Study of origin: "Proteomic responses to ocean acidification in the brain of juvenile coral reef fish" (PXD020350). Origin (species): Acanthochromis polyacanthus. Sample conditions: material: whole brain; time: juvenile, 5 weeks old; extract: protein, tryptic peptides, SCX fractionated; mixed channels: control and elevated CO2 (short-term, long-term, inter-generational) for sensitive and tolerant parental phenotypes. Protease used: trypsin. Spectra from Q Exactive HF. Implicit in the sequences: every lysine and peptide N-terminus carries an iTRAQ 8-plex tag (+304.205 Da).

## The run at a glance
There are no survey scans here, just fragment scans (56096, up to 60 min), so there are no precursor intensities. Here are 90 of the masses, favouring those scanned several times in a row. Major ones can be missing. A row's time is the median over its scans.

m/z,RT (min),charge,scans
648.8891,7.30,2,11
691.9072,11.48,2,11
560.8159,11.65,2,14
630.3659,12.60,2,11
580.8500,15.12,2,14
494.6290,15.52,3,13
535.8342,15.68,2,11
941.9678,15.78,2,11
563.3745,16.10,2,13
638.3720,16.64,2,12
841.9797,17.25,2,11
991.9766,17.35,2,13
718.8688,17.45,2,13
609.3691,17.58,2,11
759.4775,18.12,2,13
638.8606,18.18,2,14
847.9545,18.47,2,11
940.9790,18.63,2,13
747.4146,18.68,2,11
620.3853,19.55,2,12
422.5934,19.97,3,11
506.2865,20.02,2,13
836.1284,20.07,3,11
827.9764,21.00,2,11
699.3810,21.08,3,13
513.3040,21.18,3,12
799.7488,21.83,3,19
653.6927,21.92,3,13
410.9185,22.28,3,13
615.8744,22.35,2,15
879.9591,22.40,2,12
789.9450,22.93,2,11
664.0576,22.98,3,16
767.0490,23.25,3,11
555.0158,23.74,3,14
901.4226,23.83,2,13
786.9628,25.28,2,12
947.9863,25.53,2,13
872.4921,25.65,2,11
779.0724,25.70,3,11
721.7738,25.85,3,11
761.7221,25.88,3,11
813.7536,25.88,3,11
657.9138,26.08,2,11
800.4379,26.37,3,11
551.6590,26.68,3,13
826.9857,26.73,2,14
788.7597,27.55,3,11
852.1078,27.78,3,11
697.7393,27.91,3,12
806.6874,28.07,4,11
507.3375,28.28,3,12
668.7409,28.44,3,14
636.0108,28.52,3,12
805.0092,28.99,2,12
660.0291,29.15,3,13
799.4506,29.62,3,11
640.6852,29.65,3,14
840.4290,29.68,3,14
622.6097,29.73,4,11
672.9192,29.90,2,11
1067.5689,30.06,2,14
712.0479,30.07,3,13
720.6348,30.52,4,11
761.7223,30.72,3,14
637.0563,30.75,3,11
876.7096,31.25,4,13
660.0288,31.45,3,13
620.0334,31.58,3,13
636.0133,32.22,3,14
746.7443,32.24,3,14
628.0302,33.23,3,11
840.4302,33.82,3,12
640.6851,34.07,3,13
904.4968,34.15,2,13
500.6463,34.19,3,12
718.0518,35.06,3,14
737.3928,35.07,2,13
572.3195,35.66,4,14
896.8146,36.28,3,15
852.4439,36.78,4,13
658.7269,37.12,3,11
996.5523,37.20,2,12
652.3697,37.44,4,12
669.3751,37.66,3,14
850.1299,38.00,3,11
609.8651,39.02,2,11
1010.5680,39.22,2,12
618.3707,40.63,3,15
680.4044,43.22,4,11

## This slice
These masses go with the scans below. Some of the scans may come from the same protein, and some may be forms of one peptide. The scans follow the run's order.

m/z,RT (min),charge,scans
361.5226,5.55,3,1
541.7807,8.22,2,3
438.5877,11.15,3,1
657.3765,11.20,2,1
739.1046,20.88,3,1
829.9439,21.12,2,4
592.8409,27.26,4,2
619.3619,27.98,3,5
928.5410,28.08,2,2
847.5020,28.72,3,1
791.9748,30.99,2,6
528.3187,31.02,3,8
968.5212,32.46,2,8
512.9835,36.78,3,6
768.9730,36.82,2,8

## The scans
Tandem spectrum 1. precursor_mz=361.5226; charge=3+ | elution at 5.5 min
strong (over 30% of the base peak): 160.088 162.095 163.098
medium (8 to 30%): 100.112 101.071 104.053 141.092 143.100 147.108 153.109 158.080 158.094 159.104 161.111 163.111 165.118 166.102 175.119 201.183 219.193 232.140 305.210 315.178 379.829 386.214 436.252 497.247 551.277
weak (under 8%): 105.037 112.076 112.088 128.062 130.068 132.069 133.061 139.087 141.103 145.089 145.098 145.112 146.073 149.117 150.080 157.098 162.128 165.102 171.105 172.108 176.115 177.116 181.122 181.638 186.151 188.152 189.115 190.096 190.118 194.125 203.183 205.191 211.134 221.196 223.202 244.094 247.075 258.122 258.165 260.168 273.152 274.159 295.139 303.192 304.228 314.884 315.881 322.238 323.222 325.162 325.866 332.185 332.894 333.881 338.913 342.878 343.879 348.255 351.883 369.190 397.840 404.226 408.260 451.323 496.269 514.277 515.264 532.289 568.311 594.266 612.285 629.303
Leading candidate: MDQATGR, firm
Annotation:
104.053 → immonium M
386.214 → y4-H2O+
175.119 → y1+
436.252 → b1+
315.178 → y3-H2O+
158.094 → y1-NH3+
232.140 → y2+
551.277 → b2+
101.071 → immonium Q
404.226 → y4+
514.277 → y5-H2O+
515.264 → y5-NH3+
408.260 → a1+
112.088 → immonium R-NH3
629.303 → y6-H2O+
532.289 → y5+

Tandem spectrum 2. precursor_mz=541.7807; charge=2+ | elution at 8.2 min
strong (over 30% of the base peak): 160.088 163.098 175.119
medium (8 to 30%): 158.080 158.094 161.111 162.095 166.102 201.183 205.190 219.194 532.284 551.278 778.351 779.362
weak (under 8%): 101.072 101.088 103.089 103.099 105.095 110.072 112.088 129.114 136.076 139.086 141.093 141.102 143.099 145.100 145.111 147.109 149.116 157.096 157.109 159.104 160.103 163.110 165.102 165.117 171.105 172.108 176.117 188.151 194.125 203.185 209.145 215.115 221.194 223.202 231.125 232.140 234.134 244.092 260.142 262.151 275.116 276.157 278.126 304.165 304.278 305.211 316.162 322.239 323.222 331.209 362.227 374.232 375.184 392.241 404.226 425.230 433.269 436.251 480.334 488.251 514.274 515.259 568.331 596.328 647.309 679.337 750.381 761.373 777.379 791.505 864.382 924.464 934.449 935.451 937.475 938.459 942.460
Same neutral mass as scan 1, at another charge, but 3 min later. The peaks in common include that scan's b1+, b2+, y1+, y2+, y4+ and y5+.
Leading candidate: MDQATGR, firm
Annotation:
175.119 → y1+
532.284 → y5+
551.278 → b2+
158.094 → y1-NH3+
112.088 → immonium R-NH3
647.309 → y6+
436.251 → b1+
305.211 → whole tag
316.162 → y3-NH3+
515.259 → y5-NH3+
679.337 → b3+
750.381 → b4+
157.109 → y1-H2O+
514.274 → y5-H2O+
232.140 → y2+
101.072 → immonium Q
215.115 → y2-NH3+
129.114 → immonium R
404.226 → y4+

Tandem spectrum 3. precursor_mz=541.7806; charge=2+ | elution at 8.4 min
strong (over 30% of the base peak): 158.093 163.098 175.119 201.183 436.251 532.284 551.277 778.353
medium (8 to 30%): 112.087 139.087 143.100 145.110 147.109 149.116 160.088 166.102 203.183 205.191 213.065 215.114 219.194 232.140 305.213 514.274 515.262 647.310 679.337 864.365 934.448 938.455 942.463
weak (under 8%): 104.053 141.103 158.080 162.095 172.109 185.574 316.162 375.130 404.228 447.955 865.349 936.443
Same precursor as scan 2 and at about the same time. Shared peaks include that scan's b1+, b2+, b3+, y1+, y2+, y4+, y5+ and y6+.
Leading candidate: MDQATGR, firm
Annotation:
532.284 → y5+
175.119 → y1+
551.277 → b2+
158.093 → y1-NH3+
436.251 → b1+
647.310 → y6+
679.337 → b3+
514.274 → y5-H2O+
112.087 → immonium R-NH3
215.114 → y2-NH3+
515.262 → y5-NH3+
232.140 → y2+
305.213 → whole tag
316.162 → y3-NH3+
404.228 → y4+
104.053 → immonium M

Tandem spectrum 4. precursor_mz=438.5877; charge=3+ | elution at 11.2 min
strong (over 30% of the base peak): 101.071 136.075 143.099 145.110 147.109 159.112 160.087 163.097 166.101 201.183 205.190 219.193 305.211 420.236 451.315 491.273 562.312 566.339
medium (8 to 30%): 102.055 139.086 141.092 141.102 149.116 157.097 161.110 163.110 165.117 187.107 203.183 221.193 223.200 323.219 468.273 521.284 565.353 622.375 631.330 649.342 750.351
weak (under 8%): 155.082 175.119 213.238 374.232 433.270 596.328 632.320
Leading candidate: DAASVDK, firm
Annotation:
451.315 → y1+
420.236 → b1+
491.273 → b2+
566.339 → y2+
305.211 → whole tag
562.312 → b3+
631.330 → b4-H2O+
649.342 → b4+

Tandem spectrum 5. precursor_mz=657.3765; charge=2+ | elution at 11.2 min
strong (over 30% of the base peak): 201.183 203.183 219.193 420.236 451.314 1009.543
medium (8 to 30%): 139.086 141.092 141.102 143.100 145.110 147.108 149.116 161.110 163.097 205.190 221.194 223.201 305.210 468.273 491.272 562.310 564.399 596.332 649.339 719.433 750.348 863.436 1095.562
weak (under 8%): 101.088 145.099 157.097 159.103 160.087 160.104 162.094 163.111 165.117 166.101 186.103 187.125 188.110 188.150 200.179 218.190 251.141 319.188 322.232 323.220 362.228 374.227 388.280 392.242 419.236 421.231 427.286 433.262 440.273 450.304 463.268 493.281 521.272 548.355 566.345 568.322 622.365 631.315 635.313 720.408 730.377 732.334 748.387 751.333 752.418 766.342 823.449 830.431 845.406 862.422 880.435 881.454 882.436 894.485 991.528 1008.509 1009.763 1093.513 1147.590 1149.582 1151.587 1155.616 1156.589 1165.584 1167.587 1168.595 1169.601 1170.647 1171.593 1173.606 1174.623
Same neutral mass as scan 4, at another charge and at about the same time. The peaks in common include scan 4's b1+, b2+, b3+, b4+, y1+ and y2+.
Leading candidate: DAASVDK, firm
Annotation:
420.236 → b1+
451.314 → y1+
863.436 → b6+
305.210 → whole tag
491.272 → b2+
562.310 → b3+
649.339 → b4+
392.242 → a1+
566.345 → y2+

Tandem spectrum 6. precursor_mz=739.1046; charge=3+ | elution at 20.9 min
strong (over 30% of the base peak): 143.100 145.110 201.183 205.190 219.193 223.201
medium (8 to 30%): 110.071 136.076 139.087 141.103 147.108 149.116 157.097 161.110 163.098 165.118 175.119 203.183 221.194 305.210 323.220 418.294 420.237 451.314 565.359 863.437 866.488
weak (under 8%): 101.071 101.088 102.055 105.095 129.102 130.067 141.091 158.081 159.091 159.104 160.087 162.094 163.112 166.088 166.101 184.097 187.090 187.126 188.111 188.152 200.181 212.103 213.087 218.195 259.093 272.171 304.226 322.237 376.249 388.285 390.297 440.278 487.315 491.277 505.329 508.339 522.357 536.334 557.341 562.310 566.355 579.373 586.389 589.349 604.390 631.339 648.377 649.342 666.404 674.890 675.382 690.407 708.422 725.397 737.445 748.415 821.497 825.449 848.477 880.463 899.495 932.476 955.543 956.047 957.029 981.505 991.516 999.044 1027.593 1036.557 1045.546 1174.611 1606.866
Compared with scan 4, this peptide measures about 901.55 Da heavier. The peaks in common include that scan's b1+, b2+, b3+, b4+ and y1+.
Leading candidate: DAASVDKVLEQK, good
Annotation:
305.210 → whole tag
451.314 → y1+
420.237 → b1+
863.437 → b6+
562.310 → b3+
821.497 → y4+
491.277 → b2+
101.071 → immonium Q
579.373 → y2+
649.342 → b4+
102.055 → immonium E
748.415 → b5+
690.407 → y3-H2O+
648.377 → b7++
708.422 → y3+
631.339 → b4-H2O+

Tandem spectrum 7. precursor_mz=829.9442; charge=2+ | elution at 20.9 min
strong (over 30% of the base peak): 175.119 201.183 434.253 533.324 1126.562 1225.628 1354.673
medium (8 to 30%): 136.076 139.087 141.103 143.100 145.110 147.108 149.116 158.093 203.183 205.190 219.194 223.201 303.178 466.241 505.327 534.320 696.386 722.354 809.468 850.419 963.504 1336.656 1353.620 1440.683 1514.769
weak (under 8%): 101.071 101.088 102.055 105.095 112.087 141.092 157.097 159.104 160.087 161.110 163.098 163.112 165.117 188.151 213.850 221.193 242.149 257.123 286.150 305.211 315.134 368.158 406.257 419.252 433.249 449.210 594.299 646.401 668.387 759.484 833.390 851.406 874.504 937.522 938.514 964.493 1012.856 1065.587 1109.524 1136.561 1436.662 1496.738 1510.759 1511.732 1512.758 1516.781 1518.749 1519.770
Leading candidate: EVYLQQQYGAR, firm
Annotation:
434.253 → b1+
1126.562 → y9+
1225.628 → y10+
533.324 → b2+
175.119 → y1+
696.386 → b3+
963.504 → y8+
850.419 → y7+
136.076 → immonium Y
809.468 → b4+
303.178 → y3+
158.093 → y1-NH3+
722.354 → y6+
505.327 → a2+
466.241 → y4+
937.522 → b5+
406.257 → a1+
305.211 → whole tag
286.150 → y3-NH3+
112.087 → immonium R-NH3
101.071 → immonium Q
668.387 → a3+
833.390 → y7-NH3+
257.123 → int QQ
102.055 → immonium E
594.299 → y5+
1065.587 → b6+
1109.524 → y9-NH3+
242.149 → int LQ
449.210 → y4-NH3+

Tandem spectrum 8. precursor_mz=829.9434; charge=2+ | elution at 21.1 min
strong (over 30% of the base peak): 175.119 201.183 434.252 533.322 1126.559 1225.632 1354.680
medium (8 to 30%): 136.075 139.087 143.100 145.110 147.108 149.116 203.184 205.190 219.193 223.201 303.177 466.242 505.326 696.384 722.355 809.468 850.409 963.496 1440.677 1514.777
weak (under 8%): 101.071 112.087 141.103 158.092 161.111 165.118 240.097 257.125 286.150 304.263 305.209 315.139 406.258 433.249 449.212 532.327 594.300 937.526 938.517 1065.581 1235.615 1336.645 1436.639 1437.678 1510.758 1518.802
The same precursor as scan 7 and at about the same time. Shared peaks include that scan's y3+, y4+, y5+, y6+, y7+, y8+, y9+ and y10+.
Leading candidate: EVYLQQQYGAR, firm
Annotation:
434.252 → b1+
1126.559 → y9+
1225.632 → y10+
533.322 → b2+
175.119 → y1+
696.384 → b3+
963.496 → y8+
850.409 → y7+
809.468 → b4+
136.075 → immonium Y
722.355 → y6+
303.177 → y3+
466.242 → y4+
505.326 → a2+
305.209 → whole tag
158.092 → y1-NH3+
594.300 → y5+
406.258 → a1+
1065.581 → b6+
937.526 → b5+
101.071 → immonium Q
112.087 → immonium R-NH3
257.125 → int QQ
286.150 → y3-NH3+
449.212 → y4-NH3+

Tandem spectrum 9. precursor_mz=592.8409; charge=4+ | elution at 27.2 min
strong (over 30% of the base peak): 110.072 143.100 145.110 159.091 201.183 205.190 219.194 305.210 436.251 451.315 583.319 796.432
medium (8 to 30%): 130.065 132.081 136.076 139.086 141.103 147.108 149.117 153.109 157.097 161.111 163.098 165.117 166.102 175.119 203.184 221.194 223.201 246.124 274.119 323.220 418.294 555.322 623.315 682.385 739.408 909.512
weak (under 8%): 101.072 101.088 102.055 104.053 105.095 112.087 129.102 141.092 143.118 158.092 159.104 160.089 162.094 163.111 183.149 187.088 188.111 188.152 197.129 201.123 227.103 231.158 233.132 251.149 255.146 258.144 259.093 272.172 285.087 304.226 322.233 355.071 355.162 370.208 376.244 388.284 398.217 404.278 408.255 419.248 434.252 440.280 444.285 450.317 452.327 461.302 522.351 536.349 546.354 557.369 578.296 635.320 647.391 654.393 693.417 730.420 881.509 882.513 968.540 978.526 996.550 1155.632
Leading candidate: MFVGGLSWDTSKK, firm
Annotation:
436.251 → b1+
159.091 → immonium W
451.315 → y1+
583.319 → b2+
305.210 → whole tag
796.432 → b5+
682.385 → b3+
555.322 → a2+
739.408 → b4+
909.512 → b6+
408.255 → a1+
536.349 → y4++
104.053 → immonium M
258.144 → int GLS
978.526 → b7-H2O+
730.420 → y7++
996.550 → b7+
654.393 → a3+

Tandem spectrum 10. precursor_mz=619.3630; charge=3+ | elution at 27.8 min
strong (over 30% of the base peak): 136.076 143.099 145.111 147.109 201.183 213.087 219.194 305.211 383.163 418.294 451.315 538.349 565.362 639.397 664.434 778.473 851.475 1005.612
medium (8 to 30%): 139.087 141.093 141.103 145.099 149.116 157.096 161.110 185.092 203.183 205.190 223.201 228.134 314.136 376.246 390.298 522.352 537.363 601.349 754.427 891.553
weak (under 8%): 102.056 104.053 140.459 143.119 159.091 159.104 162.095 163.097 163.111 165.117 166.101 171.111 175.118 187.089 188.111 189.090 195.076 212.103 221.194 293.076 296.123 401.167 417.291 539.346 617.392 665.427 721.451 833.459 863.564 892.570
Leading candidate: IFVGGLNPDTSK, firm
Annotation:
418.294 → b1+
451.315 → y1+
778.473 → b5+
565.362 → b2+
305.211 → whole tag
538.349 → y2+
639.397 → y3+
664.434 → b3+
851.475 → y5+
1005.612 → b7+
754.427 → y4+
228.134 → int GGL
891.553 → b6+
390.298 → a1+
537.363 → a2+
314.136 → int PDT
833.459 → y5-H2O+
721.451 → b4+
863.564 → a6+
401.167 → int PDTS
296.123 → int PDT-H2O

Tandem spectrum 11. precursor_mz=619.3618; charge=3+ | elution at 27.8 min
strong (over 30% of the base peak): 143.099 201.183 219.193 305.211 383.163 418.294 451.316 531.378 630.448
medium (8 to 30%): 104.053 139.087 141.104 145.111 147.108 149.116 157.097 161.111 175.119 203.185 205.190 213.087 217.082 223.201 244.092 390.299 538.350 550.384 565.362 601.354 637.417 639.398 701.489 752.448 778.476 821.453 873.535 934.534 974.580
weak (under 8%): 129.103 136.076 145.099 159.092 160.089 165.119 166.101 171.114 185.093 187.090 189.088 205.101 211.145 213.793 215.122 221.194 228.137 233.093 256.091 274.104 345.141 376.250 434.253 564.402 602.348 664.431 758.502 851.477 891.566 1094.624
Same precursor as scan 10 and at about the same time. Shared peaks include that scan's b2+, b3+, b5+, b6+, y1+, y2+, y3+ and y5+.
Leading candidate: IFVGGLNPDTSK, firm
Annotation:
451.316 → y1+
418.294 → b1+
305.211 → whole tag
873.535 → b6-H2O+
778.476 → b5+
565.362 → b2+
538.350 → y2+
639.398 → y3+
390.299 → a1+
664.431 → b3+
851.477 → y5+
891.566 → b6+

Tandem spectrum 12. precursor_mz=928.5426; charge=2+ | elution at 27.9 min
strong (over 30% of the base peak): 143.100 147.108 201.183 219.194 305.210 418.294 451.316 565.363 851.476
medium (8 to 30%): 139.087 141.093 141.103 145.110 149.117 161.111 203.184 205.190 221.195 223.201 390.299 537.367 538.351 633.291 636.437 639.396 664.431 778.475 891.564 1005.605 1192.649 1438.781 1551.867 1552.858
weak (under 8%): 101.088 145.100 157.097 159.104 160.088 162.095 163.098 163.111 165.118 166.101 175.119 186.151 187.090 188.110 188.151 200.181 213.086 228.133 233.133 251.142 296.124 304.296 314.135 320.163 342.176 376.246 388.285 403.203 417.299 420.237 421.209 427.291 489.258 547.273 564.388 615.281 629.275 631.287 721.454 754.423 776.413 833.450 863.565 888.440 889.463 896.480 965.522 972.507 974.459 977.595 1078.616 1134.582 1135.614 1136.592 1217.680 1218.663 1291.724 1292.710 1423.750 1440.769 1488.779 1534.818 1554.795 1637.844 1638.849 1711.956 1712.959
Same neutral mass as scan 10, in a different charge state and at about the same time. The peaks in common include scan 10's b5+, b6+, b7+, y1+, y2+, y3+, y4+ and y5+.
Leading candidate: IFVGGLNPDTSK, firm
Annotation:
418.294 → b1+
565.363 → b2+
305.210 → whole tag
851.476 → y5+
451.316 → y1+
639.396 → y3+
664.431 → b3+
1005.605 → b7+
390.299 → a1+
1192.649 → y9+
538.351 → y2+
778.475 → b5+
537.367 → a2+
1438.781 → y11+
891.564 → b6+
636.437 → a3+
721.454 → b4+
965.522 → y6+
1217.680 → b9+
157.097 → int VG
1291.724 → y10+
1135.614 → y8+
863.565 → a6+
314.135 → int PDT
213.086 → int PD
228.133 → int LN
754.423 → y4+
342.176 → int GGLN
1078.616 → y7+
296.124 → int PDT-H2O

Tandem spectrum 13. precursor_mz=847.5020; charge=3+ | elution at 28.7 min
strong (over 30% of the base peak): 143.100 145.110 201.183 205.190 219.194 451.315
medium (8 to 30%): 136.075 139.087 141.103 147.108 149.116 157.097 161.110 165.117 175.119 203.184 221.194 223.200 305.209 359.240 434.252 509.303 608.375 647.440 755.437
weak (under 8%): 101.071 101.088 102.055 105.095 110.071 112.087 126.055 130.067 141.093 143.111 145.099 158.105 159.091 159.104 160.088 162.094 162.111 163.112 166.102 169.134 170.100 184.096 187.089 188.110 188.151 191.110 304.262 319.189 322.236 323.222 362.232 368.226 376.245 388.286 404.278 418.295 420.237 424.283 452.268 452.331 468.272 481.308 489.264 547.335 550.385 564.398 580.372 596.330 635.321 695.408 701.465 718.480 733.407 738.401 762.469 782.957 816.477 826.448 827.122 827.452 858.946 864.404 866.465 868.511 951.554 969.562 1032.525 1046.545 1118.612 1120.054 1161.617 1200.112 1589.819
Leading candidate: GFVFITYKEEAPVK, firm
Annotation:
451.315 → y1+
305.209 → whole tag
647.440 → y3+
755.437 → b4+
509.303 → b2+
136.075 → immonium Y
608.375 → b3+
362.232 → b1+
718.480 → y4+
868.511 → b5+
481.308 → a2+
550.385 → y2+
969.562 → b6+
951.554 → b6-H2O+
782.957 → b8++
580.372 → a3+
102.055 → immonium E

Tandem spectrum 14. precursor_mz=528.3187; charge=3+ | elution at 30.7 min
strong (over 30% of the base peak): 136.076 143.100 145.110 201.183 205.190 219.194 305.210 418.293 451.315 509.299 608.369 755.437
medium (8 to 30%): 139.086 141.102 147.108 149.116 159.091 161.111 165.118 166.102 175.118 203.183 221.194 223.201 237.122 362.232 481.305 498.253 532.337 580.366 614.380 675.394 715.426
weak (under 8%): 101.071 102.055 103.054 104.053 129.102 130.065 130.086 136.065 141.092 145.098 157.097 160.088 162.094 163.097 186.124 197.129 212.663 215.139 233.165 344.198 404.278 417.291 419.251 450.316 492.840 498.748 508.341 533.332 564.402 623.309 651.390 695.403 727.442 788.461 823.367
Compared with scan 13, this peptide measures about 957.55 Da lighter. The peaks in common include scan 13's b1+, b2+, b3+, b4+ and y1+.
Leading candidate: GFVFITYK, firm
Annotation:
451.315 → y1+
608.369 → b3+
136.076 → immonium Y
509.299 → b2+
755.437 → b4+
305.210 → whole tag
715.426 → y3+
614.380 → y2+
362.232 → b1+
481.305 → a2+
727.442 → a4+

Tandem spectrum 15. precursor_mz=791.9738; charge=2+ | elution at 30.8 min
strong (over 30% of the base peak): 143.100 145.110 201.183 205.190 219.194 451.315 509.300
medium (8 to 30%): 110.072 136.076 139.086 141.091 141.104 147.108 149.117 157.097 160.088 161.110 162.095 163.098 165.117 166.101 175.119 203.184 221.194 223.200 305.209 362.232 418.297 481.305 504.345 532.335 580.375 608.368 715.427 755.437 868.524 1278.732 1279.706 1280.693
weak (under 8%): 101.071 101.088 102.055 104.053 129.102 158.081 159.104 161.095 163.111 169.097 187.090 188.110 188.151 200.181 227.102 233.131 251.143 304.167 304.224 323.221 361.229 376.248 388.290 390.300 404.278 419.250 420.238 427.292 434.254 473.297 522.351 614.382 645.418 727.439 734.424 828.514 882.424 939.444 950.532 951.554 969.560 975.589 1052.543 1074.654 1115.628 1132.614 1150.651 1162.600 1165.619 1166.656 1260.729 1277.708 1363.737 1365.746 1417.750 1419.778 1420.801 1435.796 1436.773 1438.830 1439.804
The same neutral mass as scan 14, in a different charge state and at about the same time. The peaks in common include that scan's b1+, b2+, b3+, b4+, y1+, y2+ and y3+.
Leading candidate: GFVFITYK, firm
Annotation:
451.315 → y1+
509.300 → b2+
608.368 → b3+
362.232 → b1+
755.437 → b4+
305.209 → whole tag
481.305 → a2+
715.427 → y3+
868.524 → b5+
136.076 → immonium Y
580.375 → a3+
614.382 → y2+
975.589 → y5+
951.554 → b6-H2O+
828.514 → y4+
1132.614 → b7+
969.560 → b6+
727.439 → a4+
1074.654 → y6+

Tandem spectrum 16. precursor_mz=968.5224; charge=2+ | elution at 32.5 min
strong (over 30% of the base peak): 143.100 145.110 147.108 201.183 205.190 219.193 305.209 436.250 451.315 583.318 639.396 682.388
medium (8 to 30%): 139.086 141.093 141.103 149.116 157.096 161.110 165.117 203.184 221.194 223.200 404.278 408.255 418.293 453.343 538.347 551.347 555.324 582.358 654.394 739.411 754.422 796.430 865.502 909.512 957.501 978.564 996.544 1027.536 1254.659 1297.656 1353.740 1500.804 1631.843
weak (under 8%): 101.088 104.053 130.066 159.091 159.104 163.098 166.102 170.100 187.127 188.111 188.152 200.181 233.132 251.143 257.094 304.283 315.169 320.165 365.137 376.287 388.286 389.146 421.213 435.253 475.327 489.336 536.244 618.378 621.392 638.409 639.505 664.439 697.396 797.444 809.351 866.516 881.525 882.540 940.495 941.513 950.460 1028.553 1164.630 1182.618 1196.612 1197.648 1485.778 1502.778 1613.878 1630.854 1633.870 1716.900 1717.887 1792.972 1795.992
Compared with scan 9, this peptide measures about 432.30 Da lighter. Recurring here: that scan's b1+, b2+, b3+, b4+, b5+, b6+, b7+ and y1+.
Leading candidate: MFVGGLSWDTSK, firm
Annotation:
436.250 → b1+
583.318 → b2+
451.315 → y1+
682.388 → b3+
305.209 → whole tag
639.396 → y3+
555.324 → a2+
408.255 → a1+
1254.659 → y9+
796.430 → b5+
909.512 → b6+
1297.656 → b9+
654.394 → a3+
538.347 → y2+
996.544 → b7+
739.411 → b4+
1353.740 → y10+
1027.536 → y6+
754.422 → y4+
1500.804 → y11+
159.091 → immonium W
940.495 → y5+
1197.648 → y8+
1164.630 → b8-H2O+
621.392 → y3-H2O+
104.053 → immonium M
389.146 → int SWD
1182.618 → b8+

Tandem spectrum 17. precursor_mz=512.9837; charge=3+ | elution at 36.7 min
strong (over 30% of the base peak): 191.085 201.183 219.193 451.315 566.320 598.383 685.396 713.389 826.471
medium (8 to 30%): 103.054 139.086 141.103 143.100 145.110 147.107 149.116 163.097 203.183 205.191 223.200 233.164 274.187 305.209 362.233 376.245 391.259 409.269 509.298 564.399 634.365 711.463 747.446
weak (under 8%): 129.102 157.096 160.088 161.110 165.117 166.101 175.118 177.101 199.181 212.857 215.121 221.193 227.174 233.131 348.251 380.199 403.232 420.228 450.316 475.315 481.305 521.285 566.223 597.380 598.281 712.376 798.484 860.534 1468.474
Leading candidate: GFGFILFK, firm
Annotation:
713.389 → b4+
451.315 → y1+
566.320 → b3+
598.383 → y2+
685.396 → a4+
826.471 → b5+
305.209 → whole tag
362.233 → b1+
711.463 → y3+
509.298 → b2+
199.181 → int IL-CO
481.305 → a2+
227.174 → int IL

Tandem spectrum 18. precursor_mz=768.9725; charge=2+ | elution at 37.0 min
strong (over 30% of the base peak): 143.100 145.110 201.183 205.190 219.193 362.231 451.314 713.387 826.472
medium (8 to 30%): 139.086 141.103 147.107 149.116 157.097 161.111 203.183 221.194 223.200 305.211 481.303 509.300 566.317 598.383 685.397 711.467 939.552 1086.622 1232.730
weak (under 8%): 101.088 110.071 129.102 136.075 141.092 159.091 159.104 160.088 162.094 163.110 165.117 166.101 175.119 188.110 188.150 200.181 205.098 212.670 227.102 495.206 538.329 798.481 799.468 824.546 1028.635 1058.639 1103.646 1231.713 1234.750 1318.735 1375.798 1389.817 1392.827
The same neutral mass as scan 17, at another charge and at about the same time. Shared peaks include that scan's b1+, b2+, b3+, b4+, b5+, y1+, y2+ and y3+.
Leading candidate: GFGFILFK, firm
Annotation:
451.314 → y1+
713.387 → b4+
826.472 → b5+
362.231 → b1+
939.552 → b6+
598.383 → y2+
305.211 → whole tag
509.300 → b2+
481.303 → a2+
566.317 → b3+
685.397 → a4+
711.467 → y3+
1086.622 → b7+
1028.635 → y6+
798.481 → a5+
824.546 → y4+
538.329 → a3+

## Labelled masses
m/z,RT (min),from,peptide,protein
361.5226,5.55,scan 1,MDQATGR,Heterogeneous nuclear ribonucleoprotein A/B (A0A3Q1HAS9)
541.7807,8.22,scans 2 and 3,MDQATGR,Heterogeneous nuclear ribonucleoprotein A/B (A0A3Q1HAS9)
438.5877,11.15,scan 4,DAASVDK,Heterogeneous nuclear ribonucleoprotein A/B (A0A3Q1HAS9)
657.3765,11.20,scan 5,DAASVDK,Heterogeneous nuclear ribonucleoprotein A/B (A0A3Q1HAS9)
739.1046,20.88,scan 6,DAASVDKVLEQK,Heterogeneous nuclear ribonucleoprotein A/B (A0A3Q1HAS9)
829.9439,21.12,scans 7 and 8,EVYLQQQYGAR,Heterogeneous nuclear ribonucleoprotein A/B (A0A3Q1HAS9)
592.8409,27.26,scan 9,MFVGGLSWDTSKK,Heterogeneous nuclear ribonucleoprotein A/B (A0A3Q1HAS9)
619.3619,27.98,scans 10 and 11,IFVGGLNPDTSK,Heterogeneous nuclear ribonucleoprotein A/B (A0A3Q1HAS9)
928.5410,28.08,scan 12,IFVGGLNPDTSK,Heterogeneous nuclear ribonucleoprotein A/B (A0A3Q1HAS9)
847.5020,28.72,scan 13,GFVFITYKEEAPVK,Heterogeneous nuclear ribonucleoprotein A/B (A0A3Q1HAS9)
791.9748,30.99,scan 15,GFVFITYK,Heterogeneous nuclear ribonucleoprotein A/B (A0A3Q1HAS9)
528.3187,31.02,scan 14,GFVFITYK,Heterogeneous nuclear ribonucleoprotein A/B (A0A3Q1HAS9)
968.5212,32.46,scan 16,MFVGGLSWDTSK,Heterogeneous nuclear ribonucleoprotein A/B (A0A3Q1HAS9)
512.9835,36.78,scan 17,GFGFILFK,Heterogeneous nuclear ribonucleoprotein A/B (A0A3Q1HAS9)
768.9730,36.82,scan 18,GFGFILFK,Heterogeneous nuclear ribonucleoprotein A/B (A0A3Q1HAS9)

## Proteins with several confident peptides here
- Scans 1, 2, 3, 4, 5, 6, 7, 8, 9, 10, 11, 12, 13, 14, 15, 16, 17 and 18: 10 peptides of Heterogeneous nuclear ribonucleoprotein A/B (A0A3Q1HAS9). These scans cover residues 74-86, 105-111, 114-133, 158-169, 198-211 and 235-245 of its 330 residues.